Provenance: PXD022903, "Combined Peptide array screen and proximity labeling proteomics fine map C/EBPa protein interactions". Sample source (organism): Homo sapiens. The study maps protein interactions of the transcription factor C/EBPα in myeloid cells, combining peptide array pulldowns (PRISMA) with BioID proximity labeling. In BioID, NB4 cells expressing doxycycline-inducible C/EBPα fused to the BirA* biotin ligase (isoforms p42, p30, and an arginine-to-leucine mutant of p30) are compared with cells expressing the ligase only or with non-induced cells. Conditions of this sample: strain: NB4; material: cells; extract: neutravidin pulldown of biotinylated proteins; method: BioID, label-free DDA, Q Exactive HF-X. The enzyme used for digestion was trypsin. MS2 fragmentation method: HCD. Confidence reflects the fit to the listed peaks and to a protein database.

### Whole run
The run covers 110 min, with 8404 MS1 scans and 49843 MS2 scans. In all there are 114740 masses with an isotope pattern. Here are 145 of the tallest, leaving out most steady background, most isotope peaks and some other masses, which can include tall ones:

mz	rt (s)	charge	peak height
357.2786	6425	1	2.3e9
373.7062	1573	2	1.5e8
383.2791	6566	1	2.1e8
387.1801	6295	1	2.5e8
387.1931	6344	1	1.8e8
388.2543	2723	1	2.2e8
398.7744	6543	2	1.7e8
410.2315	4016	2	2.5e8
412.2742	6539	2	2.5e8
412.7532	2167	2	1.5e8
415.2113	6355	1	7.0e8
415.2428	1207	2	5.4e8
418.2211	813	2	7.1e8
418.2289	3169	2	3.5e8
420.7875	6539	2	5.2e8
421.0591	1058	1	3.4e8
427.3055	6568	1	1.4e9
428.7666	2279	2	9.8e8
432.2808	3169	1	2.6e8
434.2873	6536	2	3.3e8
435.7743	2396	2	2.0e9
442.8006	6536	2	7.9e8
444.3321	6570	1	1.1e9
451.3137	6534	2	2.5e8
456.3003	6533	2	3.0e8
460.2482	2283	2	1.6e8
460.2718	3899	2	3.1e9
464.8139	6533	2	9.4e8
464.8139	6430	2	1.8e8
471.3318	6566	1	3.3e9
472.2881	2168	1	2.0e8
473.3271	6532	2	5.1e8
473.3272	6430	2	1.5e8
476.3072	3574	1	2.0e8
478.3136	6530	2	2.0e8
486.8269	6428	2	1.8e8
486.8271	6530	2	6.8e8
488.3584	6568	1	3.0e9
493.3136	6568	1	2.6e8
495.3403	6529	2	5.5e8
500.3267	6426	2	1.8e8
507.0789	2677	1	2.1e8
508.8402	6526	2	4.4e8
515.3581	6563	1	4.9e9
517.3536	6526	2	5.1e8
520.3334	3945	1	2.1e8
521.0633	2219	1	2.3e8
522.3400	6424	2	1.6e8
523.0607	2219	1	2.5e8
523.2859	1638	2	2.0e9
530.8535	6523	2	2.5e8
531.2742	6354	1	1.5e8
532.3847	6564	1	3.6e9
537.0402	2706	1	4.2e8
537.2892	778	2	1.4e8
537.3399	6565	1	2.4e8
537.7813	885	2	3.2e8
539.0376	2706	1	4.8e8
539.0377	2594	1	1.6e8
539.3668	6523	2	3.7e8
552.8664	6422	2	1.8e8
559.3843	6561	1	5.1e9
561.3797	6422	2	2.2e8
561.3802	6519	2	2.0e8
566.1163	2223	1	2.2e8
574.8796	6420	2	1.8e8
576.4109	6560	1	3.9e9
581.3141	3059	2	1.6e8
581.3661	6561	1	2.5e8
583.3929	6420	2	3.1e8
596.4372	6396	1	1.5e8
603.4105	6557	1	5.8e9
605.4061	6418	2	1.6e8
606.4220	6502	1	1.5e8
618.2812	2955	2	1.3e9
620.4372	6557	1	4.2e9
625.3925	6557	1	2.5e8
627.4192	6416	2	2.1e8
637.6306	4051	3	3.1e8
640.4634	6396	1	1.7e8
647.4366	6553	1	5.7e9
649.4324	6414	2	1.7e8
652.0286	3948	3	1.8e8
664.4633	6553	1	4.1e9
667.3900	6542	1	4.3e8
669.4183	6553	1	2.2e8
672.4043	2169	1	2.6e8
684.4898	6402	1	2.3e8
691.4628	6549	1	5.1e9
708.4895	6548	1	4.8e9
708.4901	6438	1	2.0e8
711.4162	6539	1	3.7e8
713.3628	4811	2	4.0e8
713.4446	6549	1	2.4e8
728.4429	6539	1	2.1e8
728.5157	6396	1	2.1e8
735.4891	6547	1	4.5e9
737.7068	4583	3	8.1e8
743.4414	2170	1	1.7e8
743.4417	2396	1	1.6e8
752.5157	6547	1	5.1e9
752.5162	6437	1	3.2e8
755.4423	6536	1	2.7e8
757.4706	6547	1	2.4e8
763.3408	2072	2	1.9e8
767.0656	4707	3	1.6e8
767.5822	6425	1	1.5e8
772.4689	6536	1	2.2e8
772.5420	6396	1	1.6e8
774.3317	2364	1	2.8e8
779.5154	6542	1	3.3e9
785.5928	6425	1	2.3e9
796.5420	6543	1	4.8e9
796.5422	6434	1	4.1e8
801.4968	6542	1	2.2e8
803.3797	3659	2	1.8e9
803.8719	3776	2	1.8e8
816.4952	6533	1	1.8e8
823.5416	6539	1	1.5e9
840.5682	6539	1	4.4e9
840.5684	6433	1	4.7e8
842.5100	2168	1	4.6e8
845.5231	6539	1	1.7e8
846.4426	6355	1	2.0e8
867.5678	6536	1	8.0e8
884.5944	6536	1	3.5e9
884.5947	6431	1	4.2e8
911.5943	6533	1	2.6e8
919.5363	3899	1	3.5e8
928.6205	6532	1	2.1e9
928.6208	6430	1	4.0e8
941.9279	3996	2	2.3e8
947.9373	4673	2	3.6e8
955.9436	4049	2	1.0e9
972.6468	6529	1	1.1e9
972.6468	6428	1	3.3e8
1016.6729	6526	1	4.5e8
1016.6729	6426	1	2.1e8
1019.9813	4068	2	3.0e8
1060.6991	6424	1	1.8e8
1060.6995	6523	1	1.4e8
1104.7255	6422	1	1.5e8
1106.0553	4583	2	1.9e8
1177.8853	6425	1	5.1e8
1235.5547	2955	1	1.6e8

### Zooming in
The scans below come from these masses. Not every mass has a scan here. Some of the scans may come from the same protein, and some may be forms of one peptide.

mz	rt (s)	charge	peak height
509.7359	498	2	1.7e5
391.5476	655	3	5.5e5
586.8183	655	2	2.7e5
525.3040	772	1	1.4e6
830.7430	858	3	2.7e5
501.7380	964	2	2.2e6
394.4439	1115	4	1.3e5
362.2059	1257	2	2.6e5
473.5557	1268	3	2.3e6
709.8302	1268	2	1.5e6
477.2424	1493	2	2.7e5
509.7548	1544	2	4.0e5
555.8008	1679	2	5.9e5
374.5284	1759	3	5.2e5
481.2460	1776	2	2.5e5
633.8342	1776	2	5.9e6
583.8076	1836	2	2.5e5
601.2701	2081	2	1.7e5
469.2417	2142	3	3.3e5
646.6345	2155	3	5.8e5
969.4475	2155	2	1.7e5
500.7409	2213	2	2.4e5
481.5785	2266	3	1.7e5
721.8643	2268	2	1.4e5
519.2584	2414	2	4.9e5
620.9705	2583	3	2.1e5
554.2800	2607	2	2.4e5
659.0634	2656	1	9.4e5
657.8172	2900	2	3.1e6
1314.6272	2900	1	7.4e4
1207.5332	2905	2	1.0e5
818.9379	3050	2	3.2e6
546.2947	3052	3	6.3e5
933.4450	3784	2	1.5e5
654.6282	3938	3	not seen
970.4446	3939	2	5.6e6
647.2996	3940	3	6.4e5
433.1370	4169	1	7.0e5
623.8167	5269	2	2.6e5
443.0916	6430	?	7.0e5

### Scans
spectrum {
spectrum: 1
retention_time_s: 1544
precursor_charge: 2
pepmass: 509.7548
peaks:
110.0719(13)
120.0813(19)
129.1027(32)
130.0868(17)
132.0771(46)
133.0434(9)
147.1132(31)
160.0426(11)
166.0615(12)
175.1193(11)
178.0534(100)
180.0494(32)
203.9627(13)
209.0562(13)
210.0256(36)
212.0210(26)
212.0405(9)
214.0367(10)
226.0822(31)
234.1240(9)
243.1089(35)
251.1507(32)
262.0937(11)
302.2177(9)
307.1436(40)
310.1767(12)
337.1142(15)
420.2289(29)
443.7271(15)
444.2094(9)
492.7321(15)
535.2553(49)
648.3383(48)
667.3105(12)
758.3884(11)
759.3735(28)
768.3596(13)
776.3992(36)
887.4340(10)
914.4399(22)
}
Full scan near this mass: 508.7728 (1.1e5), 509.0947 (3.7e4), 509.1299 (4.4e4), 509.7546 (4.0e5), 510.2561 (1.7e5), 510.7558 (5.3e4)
Matched peaks:
ion	m/z
y1+	147.1132
y2+	307.1436
y3+	420.2289
y4+	535.2553
y5+	648.3383
y6+	776.3992
b2+	243.1089
y1-H2O+	129.1027
y1-NH3+	130.0868
y6-H2O+	758.3884
y6-NH3+	759.3735
y7-NH3+	887.4340
y7-H2O++	443.7271
b2-NH3+	226.0822
imm C(cam)	133.0434
Assignment: NQQLDLC[Carbamidomethyl]K
Certainty: 0.99
Source protein: Pituitary homeobox 1 (PITX1, P78337)

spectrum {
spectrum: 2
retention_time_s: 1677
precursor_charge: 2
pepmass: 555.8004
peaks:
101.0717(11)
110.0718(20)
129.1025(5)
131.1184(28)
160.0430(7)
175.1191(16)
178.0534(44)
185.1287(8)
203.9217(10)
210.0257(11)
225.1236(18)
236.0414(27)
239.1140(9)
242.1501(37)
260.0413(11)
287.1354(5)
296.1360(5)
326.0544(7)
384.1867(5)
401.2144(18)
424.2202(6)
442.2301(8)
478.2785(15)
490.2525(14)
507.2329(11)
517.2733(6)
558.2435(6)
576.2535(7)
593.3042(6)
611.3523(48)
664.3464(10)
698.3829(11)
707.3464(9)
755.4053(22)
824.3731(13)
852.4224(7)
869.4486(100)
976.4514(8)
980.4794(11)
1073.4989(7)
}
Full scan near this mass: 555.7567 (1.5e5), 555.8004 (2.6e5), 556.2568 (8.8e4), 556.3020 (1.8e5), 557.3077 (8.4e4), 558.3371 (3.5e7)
Matched peaks:
ion	m/z
y1+	175.1191
y3+	401.2144
y5+	611.3523
y6+	698.3829
y7+	755.4053
y8+	869.4486
b2+	242.1501
y2-NH3+	287.1354
y3-NH3+	384.1867
y8-NH3+	852.4224
y9-NH3+	980.4794
y9-H2O++	490.2525
b2-NH3+	225.1236
imm Q	101.0717
Assignment: LQNGSPLPER
Certainty: 0.99
Source protein: Methylcytosine dioxygenase TET2 (TET2, Q6N021)

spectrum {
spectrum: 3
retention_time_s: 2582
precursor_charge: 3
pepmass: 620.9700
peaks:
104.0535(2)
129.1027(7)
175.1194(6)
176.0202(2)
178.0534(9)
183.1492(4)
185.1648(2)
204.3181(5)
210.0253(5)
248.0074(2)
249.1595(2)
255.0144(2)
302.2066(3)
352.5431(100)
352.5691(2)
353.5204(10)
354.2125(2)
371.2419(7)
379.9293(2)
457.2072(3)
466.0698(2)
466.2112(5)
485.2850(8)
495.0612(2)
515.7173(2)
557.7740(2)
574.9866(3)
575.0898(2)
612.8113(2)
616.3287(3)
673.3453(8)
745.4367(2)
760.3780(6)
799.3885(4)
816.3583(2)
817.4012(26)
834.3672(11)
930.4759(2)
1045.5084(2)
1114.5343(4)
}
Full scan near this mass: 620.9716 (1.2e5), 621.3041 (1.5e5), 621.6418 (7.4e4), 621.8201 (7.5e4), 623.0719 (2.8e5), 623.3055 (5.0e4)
Matched peaks:
ion	m/z
y1+	175.1194
y3+	371.2419
y4+	485.2850
y5+	616.3287
y6+	673.3453
y7+	760.3780
y8+	817.4012
y9+	930.4759
b8+	834.3672
b9++	466.2112
y3-NH3+	354.2125
y8-H2O+	799.3885
b8-H2O+	816.3583
b9-H2O++	457.2072
imm M	104.0535
Assignment: GGTTMKEEPLGSGMNPVR
Certainty: 0.99
Source protein: Transcription factor COE3 (EBF3, Q9H4W6)

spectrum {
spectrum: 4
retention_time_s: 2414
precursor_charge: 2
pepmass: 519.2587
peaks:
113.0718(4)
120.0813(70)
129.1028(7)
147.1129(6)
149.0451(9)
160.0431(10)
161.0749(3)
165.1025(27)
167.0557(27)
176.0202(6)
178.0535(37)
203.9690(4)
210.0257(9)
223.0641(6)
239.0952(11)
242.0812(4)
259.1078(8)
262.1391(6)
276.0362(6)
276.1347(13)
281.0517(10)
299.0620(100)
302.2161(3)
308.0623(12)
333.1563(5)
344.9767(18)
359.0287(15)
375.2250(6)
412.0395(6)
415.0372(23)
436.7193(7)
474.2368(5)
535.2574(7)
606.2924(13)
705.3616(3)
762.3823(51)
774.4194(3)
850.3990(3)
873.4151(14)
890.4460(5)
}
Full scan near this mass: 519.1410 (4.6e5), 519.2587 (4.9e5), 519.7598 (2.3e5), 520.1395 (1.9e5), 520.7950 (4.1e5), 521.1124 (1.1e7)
Matched peaks:
ion	m/z
y1+	147.1129
y2+	262.1391
y3+	375.2250
y4+	535.2574
y5+	606.2924
y6+	705.3616
y7+	762.3823
y8+	890.4460
b2+	276.1347
b3+	333.1563
y1-H2O+	129.1028
y8-NH3+	873.4151
y8-H2O++	436.7193
b2-NH3+	259.1078
imm F	120.0813
Assignment: FQGVAC[Carbamidomethyl]LDK
Certainty: 0.99
Source protein: Myeloid cell nuclear differentiation antigen (MNDA, P41218)

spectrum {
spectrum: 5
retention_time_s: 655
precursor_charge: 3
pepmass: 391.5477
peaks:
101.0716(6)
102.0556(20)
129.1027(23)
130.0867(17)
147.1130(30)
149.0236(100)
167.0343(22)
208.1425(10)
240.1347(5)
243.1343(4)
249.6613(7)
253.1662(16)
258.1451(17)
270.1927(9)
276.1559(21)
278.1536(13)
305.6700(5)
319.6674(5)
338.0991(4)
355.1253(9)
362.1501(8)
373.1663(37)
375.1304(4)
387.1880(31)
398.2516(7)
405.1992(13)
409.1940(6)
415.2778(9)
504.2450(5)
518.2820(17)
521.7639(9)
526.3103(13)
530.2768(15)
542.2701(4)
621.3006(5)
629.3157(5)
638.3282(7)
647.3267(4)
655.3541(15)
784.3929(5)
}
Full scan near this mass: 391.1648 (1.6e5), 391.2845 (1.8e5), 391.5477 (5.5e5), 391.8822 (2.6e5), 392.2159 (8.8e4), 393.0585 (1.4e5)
Matched peaks:
ion	m/z
y1+	147.1130
y2+	276.1559
y3+	405.1992
y4+	518.2820
y5+	647.3267
y8++	530.2768
b2+	270.1927
b3+	398.2516
b4+	526.3103
b5+	655.3541
y1-H2O+	129.1027
y1-NH3+	130.0867
y2-H2O+	258.1451
y3-H2O+	387.1880
y5-H2O+	629.3157
y8-NH3++	521.7639
b2-NH3+	253.1662
b5-NH3+	638.3282
b5-NH3++	319.6674
internal-EI	243.1343
internal-RQQE	542.2701
imm Q	101.0716
imm E	102.0556
Assignment: IRQQEIEEK
Certainty: 0.99
Source protein: Arginine and glutamate-rich protein 1 (ARGLU1, Q9NWB6)

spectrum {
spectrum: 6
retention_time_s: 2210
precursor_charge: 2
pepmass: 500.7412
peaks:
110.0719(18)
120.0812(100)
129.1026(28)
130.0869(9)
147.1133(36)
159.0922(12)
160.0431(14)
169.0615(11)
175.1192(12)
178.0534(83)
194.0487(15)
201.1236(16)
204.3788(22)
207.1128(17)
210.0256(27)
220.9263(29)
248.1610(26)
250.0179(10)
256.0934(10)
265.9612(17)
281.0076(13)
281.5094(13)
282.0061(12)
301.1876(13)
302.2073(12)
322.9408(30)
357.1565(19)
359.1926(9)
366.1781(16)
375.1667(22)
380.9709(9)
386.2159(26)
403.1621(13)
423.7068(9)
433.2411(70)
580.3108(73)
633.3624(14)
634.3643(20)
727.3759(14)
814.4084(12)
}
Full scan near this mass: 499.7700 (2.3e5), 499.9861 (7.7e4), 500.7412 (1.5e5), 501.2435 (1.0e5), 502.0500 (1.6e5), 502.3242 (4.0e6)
Matched peaks:
ion	m/z
y1+	147.1133
y2+	248.1610
y4+	433.2411
y5+	580.3108
y6+	727.3759
y7+	814.4084
y1-H2O+	129.1026
y1-NH3+	130.0869
y3-NH3+	359.1926
b2-H2O+	169.0615
b3-H2O+	256.0934
b4-H2O+	403.1621
imm F	120.0812
Assignment: EGSFFGQTK
Certainty: 0.99
Source protein: Methylcytosine dioxygenase TET2 (TET2, Q6N021)

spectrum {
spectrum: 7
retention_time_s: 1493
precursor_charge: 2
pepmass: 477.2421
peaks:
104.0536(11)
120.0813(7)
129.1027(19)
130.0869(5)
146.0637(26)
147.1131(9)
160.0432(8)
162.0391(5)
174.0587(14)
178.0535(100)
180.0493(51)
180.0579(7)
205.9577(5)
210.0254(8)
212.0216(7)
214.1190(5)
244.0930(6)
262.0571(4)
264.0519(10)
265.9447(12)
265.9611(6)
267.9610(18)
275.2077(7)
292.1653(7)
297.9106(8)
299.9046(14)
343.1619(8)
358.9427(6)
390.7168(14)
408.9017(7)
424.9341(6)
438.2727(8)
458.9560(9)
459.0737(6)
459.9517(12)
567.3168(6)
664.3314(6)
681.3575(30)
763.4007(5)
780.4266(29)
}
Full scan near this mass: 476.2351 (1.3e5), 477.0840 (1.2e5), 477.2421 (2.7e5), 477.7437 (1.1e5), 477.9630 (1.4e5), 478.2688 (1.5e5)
Matched peaks:
ion	m/z
y1+	147.1131
y2+	275.2077
y3+	438.2727
y4+	567.3168
y5+	681.3575
y6+	780.4266
y6++	390.7168
b1+	174.0587
y1-H2O+	129.1027
y1-NH3+	130.0869
y5-NH3+	664.3314
y6-NH3+	763.4007
a1+	146.0637
internal-VNE	343.1619
imm M	104.0536
Assignment: [Acetyl]-MVNEYKK
Certainty: 0.99
Source protein: Myeloid cell nuclear differentiation antigen (MNDA, P41218)

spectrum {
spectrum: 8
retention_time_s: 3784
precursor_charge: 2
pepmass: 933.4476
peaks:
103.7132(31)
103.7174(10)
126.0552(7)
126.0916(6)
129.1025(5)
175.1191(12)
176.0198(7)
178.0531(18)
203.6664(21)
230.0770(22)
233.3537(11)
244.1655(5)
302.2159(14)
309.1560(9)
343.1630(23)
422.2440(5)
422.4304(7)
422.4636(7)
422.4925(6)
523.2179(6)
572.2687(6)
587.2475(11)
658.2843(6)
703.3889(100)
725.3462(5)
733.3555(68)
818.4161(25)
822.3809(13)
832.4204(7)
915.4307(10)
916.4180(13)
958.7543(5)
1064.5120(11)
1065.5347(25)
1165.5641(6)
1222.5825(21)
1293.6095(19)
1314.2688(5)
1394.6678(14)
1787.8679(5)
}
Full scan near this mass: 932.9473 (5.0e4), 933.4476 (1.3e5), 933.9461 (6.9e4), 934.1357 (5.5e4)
Matched peaks:
ion	m/z
y4+	523.2179
y6+	733.3555
y7+	832.4204
y9+	1064.5120
y10+	1165.5641
y11+	1222.5825
y12+	1293.6095
y13+	1394.6678
y15++	818.4161
b2+	230.0770
b3+	343.1630
b5+	572.2687
y1-H2O+	129.1025
internal-PLC[Carbamidomethyl]SE	587.2475
Assignment: NDIQTAGTMTVPLC[Carbamidomethyl]SEK selected as M+1
Certainty: 0.99
Source protein: Methylcytosine dioxygenase TET2 (TET2, Q6N021)

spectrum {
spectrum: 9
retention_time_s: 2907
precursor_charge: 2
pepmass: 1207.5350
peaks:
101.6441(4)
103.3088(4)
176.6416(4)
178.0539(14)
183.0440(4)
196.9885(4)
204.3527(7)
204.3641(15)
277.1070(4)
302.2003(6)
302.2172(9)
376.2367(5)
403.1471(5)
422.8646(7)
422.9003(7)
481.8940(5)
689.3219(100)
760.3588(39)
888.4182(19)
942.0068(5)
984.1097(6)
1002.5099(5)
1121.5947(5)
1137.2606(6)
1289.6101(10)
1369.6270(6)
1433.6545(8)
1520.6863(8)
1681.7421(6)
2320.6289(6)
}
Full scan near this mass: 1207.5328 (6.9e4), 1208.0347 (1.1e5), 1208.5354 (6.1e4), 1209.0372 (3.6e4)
Matched peaks:
ion	m/z
y7+	689.3219
y8+	760.3588
y9+	888.4182
y13+	1289.6101
y15+	1433.6545
y16+	1520.6863
internal-SGEE	403.1471
Assignment: LASGEEFC[Carbamidomethyl]SGSSSNLQAPGGSSER
Certainty: 0.90
Source protein: Methylcytosine dioxygenase TET2 (TET2, Q6N021)

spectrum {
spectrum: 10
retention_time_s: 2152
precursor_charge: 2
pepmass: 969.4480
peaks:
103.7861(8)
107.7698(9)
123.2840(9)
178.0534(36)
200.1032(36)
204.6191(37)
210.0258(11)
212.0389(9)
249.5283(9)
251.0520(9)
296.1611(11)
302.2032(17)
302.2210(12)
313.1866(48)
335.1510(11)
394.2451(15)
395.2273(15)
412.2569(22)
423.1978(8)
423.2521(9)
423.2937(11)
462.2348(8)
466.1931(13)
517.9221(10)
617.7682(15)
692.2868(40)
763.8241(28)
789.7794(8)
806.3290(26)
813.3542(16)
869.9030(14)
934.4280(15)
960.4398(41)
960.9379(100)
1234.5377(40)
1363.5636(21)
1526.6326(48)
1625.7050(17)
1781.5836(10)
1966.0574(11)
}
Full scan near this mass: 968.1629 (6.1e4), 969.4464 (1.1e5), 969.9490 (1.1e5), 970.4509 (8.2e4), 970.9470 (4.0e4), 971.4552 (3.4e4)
Matched peaks:
ion	m/z
y2+	335.1510
y3+	466.1931
y5+	692.2868
y6+	806.3290
y7+	934.4280
y10+	1234.5377
y10++	617.7682
y11+	1363.5636
y12+	1526.6326
y12++	763.8241
y13+	1625.7050
y13++	813.3542
y14++	869.9030
b2+	200.1032
b3+	313.1866
b4+	412.2569
b3-NH3+	296.1611
b4-H2O+	394.2451
b4-NH3+	395.2273
precursor-H2O++	960.4398
precursor-NH3++	960.9379
Assignment: QAIVYEGQDKNPEMC[Carbamidomethyl]R
Certainty: 0.99
Source protein: Transcription factor COE3 (EBF3, Q9H4W6) (or a close relative)

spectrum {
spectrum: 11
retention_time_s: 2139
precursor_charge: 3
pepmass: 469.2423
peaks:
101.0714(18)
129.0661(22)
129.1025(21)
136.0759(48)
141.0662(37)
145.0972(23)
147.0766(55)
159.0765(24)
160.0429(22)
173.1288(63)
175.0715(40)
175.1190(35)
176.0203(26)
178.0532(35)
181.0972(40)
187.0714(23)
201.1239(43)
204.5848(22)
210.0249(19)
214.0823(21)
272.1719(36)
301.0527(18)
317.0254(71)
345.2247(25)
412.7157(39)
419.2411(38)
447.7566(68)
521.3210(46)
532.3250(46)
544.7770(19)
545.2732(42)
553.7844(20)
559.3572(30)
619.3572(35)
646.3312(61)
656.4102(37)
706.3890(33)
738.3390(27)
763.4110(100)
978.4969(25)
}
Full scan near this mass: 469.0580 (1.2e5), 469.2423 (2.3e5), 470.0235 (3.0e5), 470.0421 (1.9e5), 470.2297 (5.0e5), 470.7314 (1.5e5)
Matched peaks:
ion	m/z
y4+	521.3210
y8+	978.4969
y9++	553.7844
b2+	187.0714
y1-H2O+	129.1025
y9-H2O++	544.7770
y9-NH3++	545.2732
a2+	159.0765
imm Q	101.0714
Assignment: ADLQNDEVAFRK
Certainty: 0.80
Source protein: Small ribosomal subunit protein eS1 (RPS3A, P61247), if the peptide is right

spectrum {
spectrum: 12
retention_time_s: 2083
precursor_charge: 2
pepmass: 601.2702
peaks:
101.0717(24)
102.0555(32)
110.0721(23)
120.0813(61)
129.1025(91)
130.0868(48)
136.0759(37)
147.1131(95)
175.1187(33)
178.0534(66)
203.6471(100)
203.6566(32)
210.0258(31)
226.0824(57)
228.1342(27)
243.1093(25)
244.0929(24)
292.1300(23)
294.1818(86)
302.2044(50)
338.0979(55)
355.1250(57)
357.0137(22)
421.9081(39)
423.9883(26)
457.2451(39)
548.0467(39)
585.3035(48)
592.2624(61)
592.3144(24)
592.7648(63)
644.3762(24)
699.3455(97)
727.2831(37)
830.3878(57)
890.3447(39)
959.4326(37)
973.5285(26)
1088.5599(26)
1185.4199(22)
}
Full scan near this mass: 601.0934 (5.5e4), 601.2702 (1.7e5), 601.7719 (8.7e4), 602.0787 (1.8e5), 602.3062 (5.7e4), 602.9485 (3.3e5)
Matched peaks:
ion	m/z
y1+	147.1131
y2+	294.1818
y3+	457.2451
y5+	585.3035
y6+	699.3455
y7+	830.3878
y8+	959.4326
b2+	243.1093
y1-H2O+	129.1025
y1-NH3+	130.0868
b2-NH3+	226.0824
b3-NH3+	355.1250
b7-H2O+	727.2831
b8-H2O+	890.3447
a1+	101.0717
precursor-H2O++	592.2624
internal-NE	244.0929
internal-GAY	292.1300
imm E	102.0555
imm F	120.0813
imm Y	136.0759
precursor-H2O++ iso1	592.7648
Assignment: QNEMNGAYFK
Certainty: 0.99
Source protein: Methylcytosine dioxygenase TET2 (TET2, Q6N021)

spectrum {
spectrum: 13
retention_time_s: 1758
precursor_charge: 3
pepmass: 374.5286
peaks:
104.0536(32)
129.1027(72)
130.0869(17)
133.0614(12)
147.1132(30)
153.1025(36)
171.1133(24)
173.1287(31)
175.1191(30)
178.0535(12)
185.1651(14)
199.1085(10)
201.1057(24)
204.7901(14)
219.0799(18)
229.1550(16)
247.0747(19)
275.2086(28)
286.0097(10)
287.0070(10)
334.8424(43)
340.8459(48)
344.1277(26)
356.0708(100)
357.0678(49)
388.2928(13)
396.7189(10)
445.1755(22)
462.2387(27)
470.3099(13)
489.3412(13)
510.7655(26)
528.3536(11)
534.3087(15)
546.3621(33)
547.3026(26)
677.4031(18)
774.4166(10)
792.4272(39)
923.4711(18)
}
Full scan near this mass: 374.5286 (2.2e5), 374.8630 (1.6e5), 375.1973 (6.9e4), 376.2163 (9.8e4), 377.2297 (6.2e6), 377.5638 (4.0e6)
Matched peaks:
ion	m/z
y1+	147.1132
y2+	275.2086
y3+	388.2928
y4+	489.3412
y5+	546.3621
y6+	677.4031
y7+	792.4272
y7++	396.7189
y8+	923.4711
y8++	462.2387
y9++	510.7655
y9+++	340.8459
b2+	199.1085
b4+	445.1755
y1-H2O+	129.1027
y1-NH3+	130.0869
y5-H2O+	528.3536
y7-H2O+	774.4166
a2+	171.1133
internal-PMD	344.1277
imm M	104.0536
Assignment: TPMDMGTIKK
Certainty: 0.99
Source protein: Bromodomain-containing protein 4 (BRD4, O60885)

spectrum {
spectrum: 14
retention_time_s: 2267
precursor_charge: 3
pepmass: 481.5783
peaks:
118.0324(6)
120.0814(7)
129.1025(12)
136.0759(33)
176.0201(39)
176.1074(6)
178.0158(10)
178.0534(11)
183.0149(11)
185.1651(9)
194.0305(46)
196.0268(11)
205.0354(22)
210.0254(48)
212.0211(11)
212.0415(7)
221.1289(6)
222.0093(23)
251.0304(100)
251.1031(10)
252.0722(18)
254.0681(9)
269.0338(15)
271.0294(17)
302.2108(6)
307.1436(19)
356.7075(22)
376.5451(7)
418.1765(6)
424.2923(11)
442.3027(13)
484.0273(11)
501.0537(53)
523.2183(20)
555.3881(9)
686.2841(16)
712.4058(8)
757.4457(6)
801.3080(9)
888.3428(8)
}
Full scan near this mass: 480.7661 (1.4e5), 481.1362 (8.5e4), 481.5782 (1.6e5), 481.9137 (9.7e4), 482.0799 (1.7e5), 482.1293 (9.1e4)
Matched peaks:
ion	m/z
y2+	307.1436
y4+	523.2183
y5+	686.2841
y6+	801.3080
y7+	888.3428
b4+	442.3027
b5+	555.3881
b7+	757.4457
y1-H2O+	129.1025
y3-H2O+	418.1765
b4-H2O+	424.2923
imm Y	136.0759
Assignment: KVITISDYSEC[Carbamidomethyl]K
Certainty: 0.99
Source protein: Myeloid cell nuclear differentiation antigen (MNDA, P41218)

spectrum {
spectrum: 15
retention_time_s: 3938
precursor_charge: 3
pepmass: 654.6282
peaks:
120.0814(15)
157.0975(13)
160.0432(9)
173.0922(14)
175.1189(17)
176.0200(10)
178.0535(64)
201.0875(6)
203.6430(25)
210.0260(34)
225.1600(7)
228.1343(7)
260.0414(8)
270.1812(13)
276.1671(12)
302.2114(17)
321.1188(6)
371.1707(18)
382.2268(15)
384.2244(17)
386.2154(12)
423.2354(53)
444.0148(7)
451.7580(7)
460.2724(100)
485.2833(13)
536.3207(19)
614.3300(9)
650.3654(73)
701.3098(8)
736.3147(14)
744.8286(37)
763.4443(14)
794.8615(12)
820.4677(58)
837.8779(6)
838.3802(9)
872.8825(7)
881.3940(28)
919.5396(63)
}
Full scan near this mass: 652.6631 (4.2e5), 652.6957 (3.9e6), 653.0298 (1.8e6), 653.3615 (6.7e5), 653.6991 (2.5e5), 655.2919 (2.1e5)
Matched peaks:
ion	m/z
y1+	175.1189
y3+	386.2154
y4+	485.2833
y5+	614.3300
y11++	701.3098
y12++	744.8286
y14++	837.8779
y15++	881.3940
b2+	201.0875
y12-NH3++	736.3147
y15-NH3++	872.8825
a2+	173.0922
imm F	120.0814
y14++ iso1	838.3802
Assignment: EASSVSDFNQNFEVPNR + a sodium ion in place of a proton (+21.982 Da) (site open)
Certainty: 0.90
Source protein: Myeloid cell nuclear differentiation antigen (MNDA, P41218)

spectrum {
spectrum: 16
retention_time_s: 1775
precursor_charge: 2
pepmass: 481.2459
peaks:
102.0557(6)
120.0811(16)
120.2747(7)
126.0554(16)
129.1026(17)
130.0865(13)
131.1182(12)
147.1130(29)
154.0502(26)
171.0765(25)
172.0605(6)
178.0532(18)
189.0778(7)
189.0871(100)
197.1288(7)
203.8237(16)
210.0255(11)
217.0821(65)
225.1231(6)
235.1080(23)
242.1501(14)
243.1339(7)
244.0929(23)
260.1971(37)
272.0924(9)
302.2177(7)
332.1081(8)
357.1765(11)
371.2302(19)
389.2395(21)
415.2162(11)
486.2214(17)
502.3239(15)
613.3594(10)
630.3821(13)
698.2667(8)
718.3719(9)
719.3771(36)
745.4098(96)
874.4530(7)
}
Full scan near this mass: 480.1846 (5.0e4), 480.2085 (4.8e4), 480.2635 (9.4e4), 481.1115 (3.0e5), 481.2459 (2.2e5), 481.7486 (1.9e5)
Matched peaks:
ion	m/z
y1+	147.1130
y2+	260.1971
y3+	389.2395
y4+	502.3239
y5+	630.3821
y6+	745.4098
y7+	874.4530
b2+	217.0821
b3+	332.1081
y1-H2O+	129.1026
y1-NH3+	130.0865
y3-H2O+	371.2302
y5-NH3+	613.3594
a2+	189.0871
internal-IE-H2O	225.1231
internal-QI	242.1501
internal-IE	243.1339
internal-DQ	244.0929
internal-DQI	357.1765
internal-EDQI	486.2214
imm E	102.0557
Assignment: SEDQIELK
Certainty: 0.99
Source protein: Regulation of nuclear pre-mRNA domain-containing protein 2 (RPRD2, Q5VT52)

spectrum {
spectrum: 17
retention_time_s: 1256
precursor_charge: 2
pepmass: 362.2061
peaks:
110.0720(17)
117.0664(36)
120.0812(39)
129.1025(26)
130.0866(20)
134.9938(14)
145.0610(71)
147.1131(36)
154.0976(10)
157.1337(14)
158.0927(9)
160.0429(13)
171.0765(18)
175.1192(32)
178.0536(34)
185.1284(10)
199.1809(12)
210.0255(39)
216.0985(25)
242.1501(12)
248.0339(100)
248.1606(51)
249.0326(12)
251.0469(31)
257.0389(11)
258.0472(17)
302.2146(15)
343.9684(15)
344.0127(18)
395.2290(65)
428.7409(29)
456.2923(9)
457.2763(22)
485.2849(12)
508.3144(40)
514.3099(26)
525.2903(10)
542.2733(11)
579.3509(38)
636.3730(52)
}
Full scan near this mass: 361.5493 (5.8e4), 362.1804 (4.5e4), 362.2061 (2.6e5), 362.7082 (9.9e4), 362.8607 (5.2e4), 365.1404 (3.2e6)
Matched peaks:
ion	m/z
y1+	147.1131
y2+	248.1606
y3+	395.2290
y4+	508.3144
y5+	579.3509
y6+	636.3730
b2+	145.0610
b3+	216.0985
y1-H2O+	129.1025
y1-NH3+	130.0866
a2+	117.0664
internal-AI-CO	157.1337
internal-AI	185.1284
internal-GAI	242.1501
imm F	120.0812
Assignment: SGAIFTK
Certainty: 0.99
Source protein: DNA mismatch repair protein Msh6 (MSH6, P52701)

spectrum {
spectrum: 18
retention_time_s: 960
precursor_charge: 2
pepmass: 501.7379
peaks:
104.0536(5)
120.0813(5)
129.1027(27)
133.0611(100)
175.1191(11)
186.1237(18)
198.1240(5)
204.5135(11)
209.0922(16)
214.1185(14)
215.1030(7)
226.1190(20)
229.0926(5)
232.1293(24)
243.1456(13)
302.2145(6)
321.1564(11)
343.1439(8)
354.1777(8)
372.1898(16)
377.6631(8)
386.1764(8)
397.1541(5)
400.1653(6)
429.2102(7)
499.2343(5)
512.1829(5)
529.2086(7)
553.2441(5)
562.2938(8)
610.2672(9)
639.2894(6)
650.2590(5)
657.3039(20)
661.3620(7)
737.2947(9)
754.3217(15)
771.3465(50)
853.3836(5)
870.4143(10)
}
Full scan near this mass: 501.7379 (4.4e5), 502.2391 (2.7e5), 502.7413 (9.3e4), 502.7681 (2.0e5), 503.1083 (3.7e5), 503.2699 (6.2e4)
Matched peaks:
ion	m/z
y1+	133.0611
y2+	232.1293
b2+	243.1456
b3+	372.1898
b4+	429.2102
b6+	657.3039
b7+	771.3465
b7++	386.1764
b8+	870.4143
y2-H2O+	214.1185
y2-NH3+	215.1030
b2-NH3+	226.1190
b3-H2O+	354.1777
b6-H2O+	639.2894
b7-NH3+	754.3217
b7-NH3++	377.6631
b8-NH3+	853.3836
internal-PMN	343.1439
internal-GPMN	400.1653
imm M	104.0536
Assignment: NKEGPMNVN
Certainty: 0.99
Source protein: Myeloid cell nuclear differentiation antigen (MNDA, P41218)

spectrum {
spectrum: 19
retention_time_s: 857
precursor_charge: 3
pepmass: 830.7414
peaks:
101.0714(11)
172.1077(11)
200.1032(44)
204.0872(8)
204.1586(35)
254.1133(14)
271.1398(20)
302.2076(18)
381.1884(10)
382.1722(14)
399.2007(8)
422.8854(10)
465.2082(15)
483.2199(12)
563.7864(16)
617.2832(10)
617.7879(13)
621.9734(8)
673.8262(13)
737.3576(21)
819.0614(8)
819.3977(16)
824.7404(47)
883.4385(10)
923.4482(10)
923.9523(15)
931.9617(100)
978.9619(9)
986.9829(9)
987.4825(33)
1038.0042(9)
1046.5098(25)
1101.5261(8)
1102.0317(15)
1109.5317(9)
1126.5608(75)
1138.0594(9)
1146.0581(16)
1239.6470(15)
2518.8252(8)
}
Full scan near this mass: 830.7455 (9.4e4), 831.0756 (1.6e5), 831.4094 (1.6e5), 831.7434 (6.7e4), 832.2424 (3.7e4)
Matched peaks:
ion	m/z
y9+	1126.5608
y9++	563.7864
y10+	1239.6470
y15++	883.4385
y16++	931.9617
y18++	1046.5098
y20++	1146.0581
b2+	200.1032
b3+	271.1398
b4+	399.2007
y9-NH3+	1109.5317
y16-NH3++	923.4482
y17-H2O++	986.9829
y17-NH3++	987.4825
y18-NH3++	1038.0042
y19-H2O++	1101.5261
y19-NH3++	1102.0317
b3-NH3+	254.1133
b4-H2O+	381.1884
b4-NH3+	382.1722
b5-NH3+	483.2199
b12-H2O++	617.2832
b12-NH3++	617.7879
b13-H2O++	673.8262
a1+	101.0714
a2+	172.1077
precursor-H2O+++	824.7404
y16-NH3++ iso1	923.9523
Assignment: QAAQTQPSQSSHLPQNQQQQQK
Certainty: 0.90
Source protein: Methylcytosine dioxygenase TET2 (TET2, Q6N021)

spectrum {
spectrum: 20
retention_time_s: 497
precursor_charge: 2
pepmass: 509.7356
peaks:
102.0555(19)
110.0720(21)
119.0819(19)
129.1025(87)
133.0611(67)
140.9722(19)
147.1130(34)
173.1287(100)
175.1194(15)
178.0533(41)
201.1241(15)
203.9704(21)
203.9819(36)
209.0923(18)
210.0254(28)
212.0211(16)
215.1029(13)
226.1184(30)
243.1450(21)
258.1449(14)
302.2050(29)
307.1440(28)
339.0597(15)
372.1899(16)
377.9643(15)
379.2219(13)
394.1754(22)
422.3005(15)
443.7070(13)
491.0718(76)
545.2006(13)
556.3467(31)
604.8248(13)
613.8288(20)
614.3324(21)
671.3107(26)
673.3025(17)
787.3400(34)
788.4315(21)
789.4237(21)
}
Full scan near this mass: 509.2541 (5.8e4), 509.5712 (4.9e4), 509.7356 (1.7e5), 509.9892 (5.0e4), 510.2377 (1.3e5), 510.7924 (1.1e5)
Against scan 18, this peptide measures about 16.00 Da heavier. Recurring here: that scan's b2+, b3+ and y1+. Shifted by that mass, divided by the ion's charge: scan 18's b6+ to 673.3025, b7+ to 787.3400, b7++ to 394.1754.
Matched peaks:
ion	m/z
y1+	133.0611
b2+	243.1450
b3+	372.1899
b6+	673.3025
b7+	787.3400
b7++	394.1754
b8++	443.7070
y2-NH3+	215.1029
b2-NH3+	226.1184
imm E	102.0555
Assignment: NKEGPM[Oxidation]NVN
Certainty: 0.99
Source protein: Myeloid cell nuclear differentiation antigen (MNDA, P41218)

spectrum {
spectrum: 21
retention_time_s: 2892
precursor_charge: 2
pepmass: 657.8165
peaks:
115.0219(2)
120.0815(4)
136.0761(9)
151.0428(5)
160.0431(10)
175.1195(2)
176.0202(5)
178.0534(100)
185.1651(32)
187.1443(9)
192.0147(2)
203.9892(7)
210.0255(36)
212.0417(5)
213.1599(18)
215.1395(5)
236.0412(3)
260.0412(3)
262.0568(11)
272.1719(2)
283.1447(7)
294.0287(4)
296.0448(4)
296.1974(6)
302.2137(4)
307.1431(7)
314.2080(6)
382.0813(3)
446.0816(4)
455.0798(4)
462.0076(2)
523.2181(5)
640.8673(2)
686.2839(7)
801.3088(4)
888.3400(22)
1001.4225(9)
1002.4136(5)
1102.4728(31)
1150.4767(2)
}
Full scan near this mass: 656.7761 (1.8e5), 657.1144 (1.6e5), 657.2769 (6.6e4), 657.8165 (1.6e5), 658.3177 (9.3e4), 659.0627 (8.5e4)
Relative to scan 14, the neutral mass is about 128.09 Da lighter. Recurring here: scan 14's y2+, y4+, y5+, y6+ and y7+. Moved by the same mass: scan 14's b4+ to 314.2080 (b3+ here).
Matched peaks:
ion	m/z
y2+	307.1431
y4+	523.2181
y5+	686.2839
y6+	801.3088
y7+	888.3400
y8+	1001.4225
y9+	1102.4728
b2+	213.1599
b3+	314.2080
b3-H2O+	296.1974
a2+	185.1651
imm Y	136.0761
Assignment: VITISDYSEC[Carbamidomethyl]K
Certainty: 0.99
Source protein: Myeloid cell nuclear differentiation antigen (MNDA, P41218)

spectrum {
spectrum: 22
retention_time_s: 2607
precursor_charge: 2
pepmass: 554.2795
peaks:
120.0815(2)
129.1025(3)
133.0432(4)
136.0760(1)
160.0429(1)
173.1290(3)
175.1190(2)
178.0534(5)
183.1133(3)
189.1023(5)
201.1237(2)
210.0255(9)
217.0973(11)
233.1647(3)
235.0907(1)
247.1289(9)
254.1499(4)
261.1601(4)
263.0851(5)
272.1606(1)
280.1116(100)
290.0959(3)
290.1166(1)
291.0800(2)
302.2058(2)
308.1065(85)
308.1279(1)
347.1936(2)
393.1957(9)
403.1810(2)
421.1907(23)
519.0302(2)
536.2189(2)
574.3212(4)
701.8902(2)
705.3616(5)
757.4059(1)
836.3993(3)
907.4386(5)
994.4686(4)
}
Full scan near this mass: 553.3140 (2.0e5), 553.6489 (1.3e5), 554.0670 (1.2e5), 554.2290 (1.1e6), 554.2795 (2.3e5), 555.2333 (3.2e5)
Matched peaks:
ion	m/z
y3+	347.1936
y6+	574.3212
y7+	705.3616
y8+	836.3993
y9+	907.4386
y10+	994.4686
b2+	201.1237
b3+	272.1606
y1-H2O+	129.1025
b2-H2O+	183.1133
b3-H2O+	254.1499
a2+	173.1290
Assignment: LSAMMGAVAEK
Certainty: 0.90
Source protein: N(6)-adenosine-methyltransferase catalytic subunit METTL3 (METTL3, Q86U44)

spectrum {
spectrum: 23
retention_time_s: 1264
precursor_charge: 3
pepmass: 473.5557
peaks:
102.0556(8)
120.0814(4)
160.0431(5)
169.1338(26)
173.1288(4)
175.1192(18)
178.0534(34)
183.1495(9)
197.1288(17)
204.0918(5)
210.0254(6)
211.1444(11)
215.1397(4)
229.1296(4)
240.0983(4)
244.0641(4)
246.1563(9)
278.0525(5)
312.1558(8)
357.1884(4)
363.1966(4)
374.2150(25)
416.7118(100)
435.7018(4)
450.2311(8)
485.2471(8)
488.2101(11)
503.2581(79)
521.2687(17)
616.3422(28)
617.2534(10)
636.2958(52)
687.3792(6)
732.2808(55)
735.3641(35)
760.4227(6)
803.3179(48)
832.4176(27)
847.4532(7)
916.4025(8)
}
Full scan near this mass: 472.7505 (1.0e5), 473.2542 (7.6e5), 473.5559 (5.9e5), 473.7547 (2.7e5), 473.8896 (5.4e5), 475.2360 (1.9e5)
Matched peaks:
ion	m/z
y1+	175.1192
y2+	246.1563
y3+	374.2150
y4+	503.2581
y5+	616.3422
y6+	687.3792
b4+	488.2101
b5+	617.2534
b6+	732.2808
b7+	803.3179
b8+	916.4025
y2-NH3+	229.1296
y3-NH3+	357.1884
y4-H2O+	485.2471
imm E	102.0556
Assignment: SREDEDALEQAR
Certainty: 0.99
Source protein: Bromodomain-containing protein 4 (BRD4, O60885)

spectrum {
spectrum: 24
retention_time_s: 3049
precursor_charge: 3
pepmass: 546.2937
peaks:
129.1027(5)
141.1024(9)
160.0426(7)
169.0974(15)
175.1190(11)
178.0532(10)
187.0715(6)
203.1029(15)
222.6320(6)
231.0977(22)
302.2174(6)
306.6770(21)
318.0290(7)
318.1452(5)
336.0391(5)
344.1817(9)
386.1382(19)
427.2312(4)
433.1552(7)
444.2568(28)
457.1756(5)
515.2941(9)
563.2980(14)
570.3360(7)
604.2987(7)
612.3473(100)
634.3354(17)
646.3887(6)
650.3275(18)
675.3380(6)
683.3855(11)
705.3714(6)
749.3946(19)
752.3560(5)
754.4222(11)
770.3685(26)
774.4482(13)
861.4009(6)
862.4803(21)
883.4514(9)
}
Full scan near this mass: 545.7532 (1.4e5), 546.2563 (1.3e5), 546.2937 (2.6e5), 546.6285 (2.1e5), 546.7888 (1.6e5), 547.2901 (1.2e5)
Matched peaks:
ion	m/z
y1+	175.1190
y4+	444.2568
y4++	222.6320
y5+	515.2941
y6+	612.3473
y6++	306.6770
y7+	683.3855
y8+	754.4222
y14++	705.3714
b7+	770.3685
b8+	883.4514
y4-NH3+	427.2312
b7-H2O+	752.3560
internal-AP-CO	141.1024
internal-AP	169.0974
Assignment: INQEEVGLAAPAPTAR
Certainty: 0.99
Source protein: Myeloid cell nuclear differentiation antigen (MNDA, P41218)
Probable co-eluting peptide: TELVEQAFR (2+), giving b2+ 231.0977, b3+ 344.1817, y5+ 650.3275, y6+ 749.3946, y7+ 862.4803

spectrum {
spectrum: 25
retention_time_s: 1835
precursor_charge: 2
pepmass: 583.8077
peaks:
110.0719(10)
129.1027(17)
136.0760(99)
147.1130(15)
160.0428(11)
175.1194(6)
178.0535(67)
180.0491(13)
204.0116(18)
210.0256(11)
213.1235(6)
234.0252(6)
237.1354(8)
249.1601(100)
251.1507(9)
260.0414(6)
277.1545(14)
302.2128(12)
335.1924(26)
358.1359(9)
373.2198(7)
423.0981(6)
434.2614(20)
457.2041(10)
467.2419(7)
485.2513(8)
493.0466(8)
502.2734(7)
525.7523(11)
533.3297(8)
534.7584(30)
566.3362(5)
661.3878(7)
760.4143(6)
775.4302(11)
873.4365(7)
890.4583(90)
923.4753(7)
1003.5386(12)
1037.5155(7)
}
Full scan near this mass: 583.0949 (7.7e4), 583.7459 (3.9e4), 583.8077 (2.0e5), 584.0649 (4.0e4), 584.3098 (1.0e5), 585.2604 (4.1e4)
Matched peaks:
ion	m/z
y1+	147.1130
y3+	335.1924
y4+	434.2614
y5+	533.3297
y6+	661.3878
y7+	775.4302
y8+	890.4583
y9+	1003.5386
y9++	502.2734
b2+	277.1545
y1-H2O+	129.1027
y8-NH3+	873.4365
a2+	249.1601
internal-DNQ	358.1359
internal-DNQV	457.2041
imm Y	136.0760
Assignment: YIDNQVVSTK
Certainty: 0.99
Source protein: CUE domain-containing protein 2 (CUEDC2, Q9H467)

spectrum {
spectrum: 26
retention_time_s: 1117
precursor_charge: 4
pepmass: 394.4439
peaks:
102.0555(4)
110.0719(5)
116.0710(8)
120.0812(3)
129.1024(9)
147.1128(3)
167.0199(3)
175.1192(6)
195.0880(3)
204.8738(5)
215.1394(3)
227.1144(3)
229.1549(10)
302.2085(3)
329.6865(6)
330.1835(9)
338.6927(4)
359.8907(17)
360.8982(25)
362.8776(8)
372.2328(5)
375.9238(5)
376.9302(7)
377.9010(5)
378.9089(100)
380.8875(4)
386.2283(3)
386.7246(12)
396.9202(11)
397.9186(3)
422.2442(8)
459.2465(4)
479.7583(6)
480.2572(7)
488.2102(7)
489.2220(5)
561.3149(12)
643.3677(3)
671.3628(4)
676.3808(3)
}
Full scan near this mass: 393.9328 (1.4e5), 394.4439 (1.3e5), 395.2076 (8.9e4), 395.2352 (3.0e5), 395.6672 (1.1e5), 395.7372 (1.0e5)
Matched peaks:
ion	m/z
y1+	175.1192
y5++	330.1835
y6++	386.7246
y7++	422.2442
y8++	479.7583
b4+	488.2102
b2-NH3+	227.1144
imm E	102.0555
Assignment: SREDEDALEQARR
Certainty: 0.90
Source protein: Bromodomain-containing protein 4 (BRD4, O60885)

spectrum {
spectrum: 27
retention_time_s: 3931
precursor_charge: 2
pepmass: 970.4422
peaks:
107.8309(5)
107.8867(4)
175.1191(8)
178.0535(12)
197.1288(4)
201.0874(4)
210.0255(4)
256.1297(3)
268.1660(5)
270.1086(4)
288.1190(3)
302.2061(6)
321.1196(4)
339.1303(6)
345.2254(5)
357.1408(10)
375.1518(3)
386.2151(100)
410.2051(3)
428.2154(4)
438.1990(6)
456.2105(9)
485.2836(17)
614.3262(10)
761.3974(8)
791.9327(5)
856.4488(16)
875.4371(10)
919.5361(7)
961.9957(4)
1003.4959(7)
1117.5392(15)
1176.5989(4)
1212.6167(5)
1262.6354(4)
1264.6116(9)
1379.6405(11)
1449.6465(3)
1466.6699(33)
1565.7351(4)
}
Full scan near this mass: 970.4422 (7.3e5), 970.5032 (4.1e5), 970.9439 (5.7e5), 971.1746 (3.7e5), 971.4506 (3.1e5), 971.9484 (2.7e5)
Against scan 15, the neutral mass is about 21.99 Da lighter. The peaks in common include scan 15's b2+, y1+, y3+, y4+ and y5+.
Matched peaks:
ion	m/z
y1+	175.1191
y3+	386.2151
y4+	485.2836
y5+	614.3262
y6+	761.3974
y7+	875.4371
y8+	1003.4959
y9+	1117.5392
y10+	1264.6116
y11+	1379.6405
y12+	1466.6699
y13+	1565.7351
b2+	201.0874
b3+	288.1190
b4+	375.1518
y12-NH3+	1449.6465
b3-H2O+	270.1086
b4-H2O+	357.1408
b5-H2O+	456.2105
internal-VP	197.1288
Assignment: EASSVSDFNQNFEVPNR
Certainty: 0.99
Source protein: Myeloid cell nuclear differentiation antigen (MNDA, P41218)

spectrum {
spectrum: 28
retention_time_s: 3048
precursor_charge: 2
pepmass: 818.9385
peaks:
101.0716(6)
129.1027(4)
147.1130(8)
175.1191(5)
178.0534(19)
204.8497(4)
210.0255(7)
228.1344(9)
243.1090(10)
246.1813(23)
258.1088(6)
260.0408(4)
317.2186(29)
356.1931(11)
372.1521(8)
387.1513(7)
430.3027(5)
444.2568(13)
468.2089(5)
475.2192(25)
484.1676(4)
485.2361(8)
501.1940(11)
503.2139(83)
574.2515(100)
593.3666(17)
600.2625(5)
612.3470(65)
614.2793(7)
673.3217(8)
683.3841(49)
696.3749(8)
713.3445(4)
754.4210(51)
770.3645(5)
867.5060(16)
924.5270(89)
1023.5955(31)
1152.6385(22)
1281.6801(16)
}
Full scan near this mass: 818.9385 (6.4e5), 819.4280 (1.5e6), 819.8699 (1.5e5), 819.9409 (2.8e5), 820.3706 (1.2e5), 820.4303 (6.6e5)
Same neutral mass as scan 24, in a different charge state and at about the same time. The peaks in common include that scan's b7+, y1+, y4+, y6+, y7+ and y8+.
Matched peaks:
ion	m/z
y1+	175.1191
y4+	444.2568
y6+	612.3470
y7+	683.3841
y8+	754.4210
y9+	867.5060
y10+	924.5270
y11+	1023.5955
y12+	1152.6385
y13+	1281.6801
b2+	228.1344
b3+	356.1931
b4+	485.2361
b5+	614.2793
b6+	713.3445
b7+	770.3645
y14-H2O++	696.3749
b4-NH3+	468.2089
internal-NQ	243.1090
internal-QE	258.1088
internal-NQE	372.1521
internal-QEE	387.1513
internal-NQEE	501.1940
imm Q	101.0716
Assignment: INQEEVGLAAPAPTAR
Certainty: 0.99
Source protein: Myeloid cell nuclear differentiation antigen (MNDA, P41218)

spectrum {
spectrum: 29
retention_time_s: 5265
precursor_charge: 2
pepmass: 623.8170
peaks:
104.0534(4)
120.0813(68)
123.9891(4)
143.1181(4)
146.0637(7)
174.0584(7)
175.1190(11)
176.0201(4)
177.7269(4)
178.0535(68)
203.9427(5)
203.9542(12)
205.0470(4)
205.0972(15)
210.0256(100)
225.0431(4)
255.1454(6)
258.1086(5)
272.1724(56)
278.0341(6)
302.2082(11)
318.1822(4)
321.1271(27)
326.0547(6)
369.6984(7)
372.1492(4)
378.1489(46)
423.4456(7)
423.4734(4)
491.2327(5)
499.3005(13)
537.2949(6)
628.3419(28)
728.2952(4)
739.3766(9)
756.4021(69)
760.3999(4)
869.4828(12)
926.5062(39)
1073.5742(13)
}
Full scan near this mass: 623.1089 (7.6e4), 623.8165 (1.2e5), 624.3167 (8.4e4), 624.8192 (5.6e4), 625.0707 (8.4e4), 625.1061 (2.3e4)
Matched peaks:
ion	m/z
y1+	175.1190
y2+	272.1724
y4+	499.3005
y5+	628.3419
y6+	756.4021
y7+	869.4828
y8+	926.5062
y9+	1073.5742
y9++	537.2949
b1+	174.0584
b2+	321.1271
b3+	378.1489
b4+	491.2327
y2-NH3+	255.1454
y6-NH3+	739.3766
y6-H2O++	369.6984
a1+	146.0637
internal-FG	205.0972
internal-QE	258.1086
internal-FGI	318.1822
internal-QEN	372.1492
imm M	104.0534
imm F	120.0813
Assignment: [Acetyl]-MFGIQENIPR
Certainty: 0.99
Source protein: Transcription factor COE3 (EBF3, Q9H4W6)

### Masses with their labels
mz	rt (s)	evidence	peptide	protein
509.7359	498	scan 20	NKEGPM[Oxidation]NVN	MNDA
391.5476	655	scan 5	IRQQEIEEK	ARGLU1
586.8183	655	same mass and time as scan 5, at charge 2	IRQQEIEEK	ARGLU1
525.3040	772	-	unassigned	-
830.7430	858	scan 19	QAAQTQPSQSSHLPQNQQQQQK	TET2
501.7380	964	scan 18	NKEGPMNVN	MNDA
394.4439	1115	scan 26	SREDEDALEQARR	BRD4
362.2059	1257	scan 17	SGAIFTK	MSH6
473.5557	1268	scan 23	SREDEDALEQAR	BRD4
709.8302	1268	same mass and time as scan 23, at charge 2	SREDEDALEQAR	BRD4
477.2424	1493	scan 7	[Acetyl]-MVNEYKK	MNDA
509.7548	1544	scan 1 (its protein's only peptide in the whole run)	NQQLDLC[Carbamidomethyl]K	PITX1 (rests on one peptide)
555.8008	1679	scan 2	LQNGSPLPER	TET2
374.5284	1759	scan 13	TPMDMGTIKK	BRD4
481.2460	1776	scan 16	SEDQIELK	RPRD2
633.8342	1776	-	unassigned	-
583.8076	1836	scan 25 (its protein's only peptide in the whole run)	YIDNQVVSTK	CUEDC2 (rests on one peptide)
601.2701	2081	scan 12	QNEMNGAYFK	TET2
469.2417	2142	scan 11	ADLQNDEVAFRK (uncertain)	RPS3A, if the peptide is right
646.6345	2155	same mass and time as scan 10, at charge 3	QAIVYEGQDKNPEMC[Carbamidomethyl]R	EBF3 (or a close relative)
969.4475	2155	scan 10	QAIVYEGQDKNPEMC[Carbamidomethyl]R	EBF3 (or a close relative)
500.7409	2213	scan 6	EGSFFGQTK	TET2
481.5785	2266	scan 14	KVITISDYSEC[Carbamidomethyl]K	MNDA
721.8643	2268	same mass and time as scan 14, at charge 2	KVITISDYSEC[Carbamidomethyl]K	MNDA
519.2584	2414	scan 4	FQGVAC[Carbamidomethyl]LDK	MNDA
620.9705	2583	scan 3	GGTTMKEEPLGSGMNPVR	EBF3
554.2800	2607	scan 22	LSAMMGAVAEK	METTL3
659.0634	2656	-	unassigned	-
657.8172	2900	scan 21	VITISDYSEC[Carbamidomethyl]K	MNDA
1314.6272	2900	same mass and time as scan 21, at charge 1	VITISDYSEC[Carbamidomethyl]K	MNDA
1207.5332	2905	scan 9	LASGEEFC[Carbamidomethyl]SGSSSNLQAPGGSSER	TET2
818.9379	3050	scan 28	INQEEVGLAAPAPTAR	MNDA
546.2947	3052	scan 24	INQEEVGLAAPAPTAR	MNDA
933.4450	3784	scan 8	NDIQTAGTMTVPLC[Carbamidomethyl]SEK selected as M+1	TET2
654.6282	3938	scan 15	EASSVSDFNQNFEVPNR and a sodium ion in place of a proton (+21.982 Da), position not fixed by the fragments	MNDA
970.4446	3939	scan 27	EASSVSDFNQNFEVPNR	MNDA
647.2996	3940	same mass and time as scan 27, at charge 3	EASSVSDFNQNFEVPNR	MNDA
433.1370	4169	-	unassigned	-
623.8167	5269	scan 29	[Acetyl]-MFGIQENIPR	EBF3
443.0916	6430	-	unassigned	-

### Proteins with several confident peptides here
- Scans 2, 6, 8, 9, 12 and 19: 6 peptides of Methylcytosine dioxygenase TET2 (TET2, Q6N021). These scans cover residues 34-43, 346-369, 373-382, 488-504, 726-747 and 772-780 of its 2002 residues.
- Scans 3, 10 and 29: 3 peptides of Transcription factor COE3 (EBF3, Q9H4W6). These scans cover residues 1-28 and 137-152 of its 596 residues. 1 of the peptides could also come from a close relative.
- Scans 4, 7, 14, 15, 18, 20, 21, 24, 27 and 28: 7 peptides of Myeloid cell nuclear differentiation antigen (MNDA, P41218). These scans cover residues 1-7, 56-64, 104-119, 264-275, 282-298 and 399-407 of its 407 residues.
- Scans 13, 23 and 26: 3 peptides of Bromodomain-containing protein 4 (BRD4, O60885). These scans cover residues 103-112 and 1262-1274 of its 1362 residues.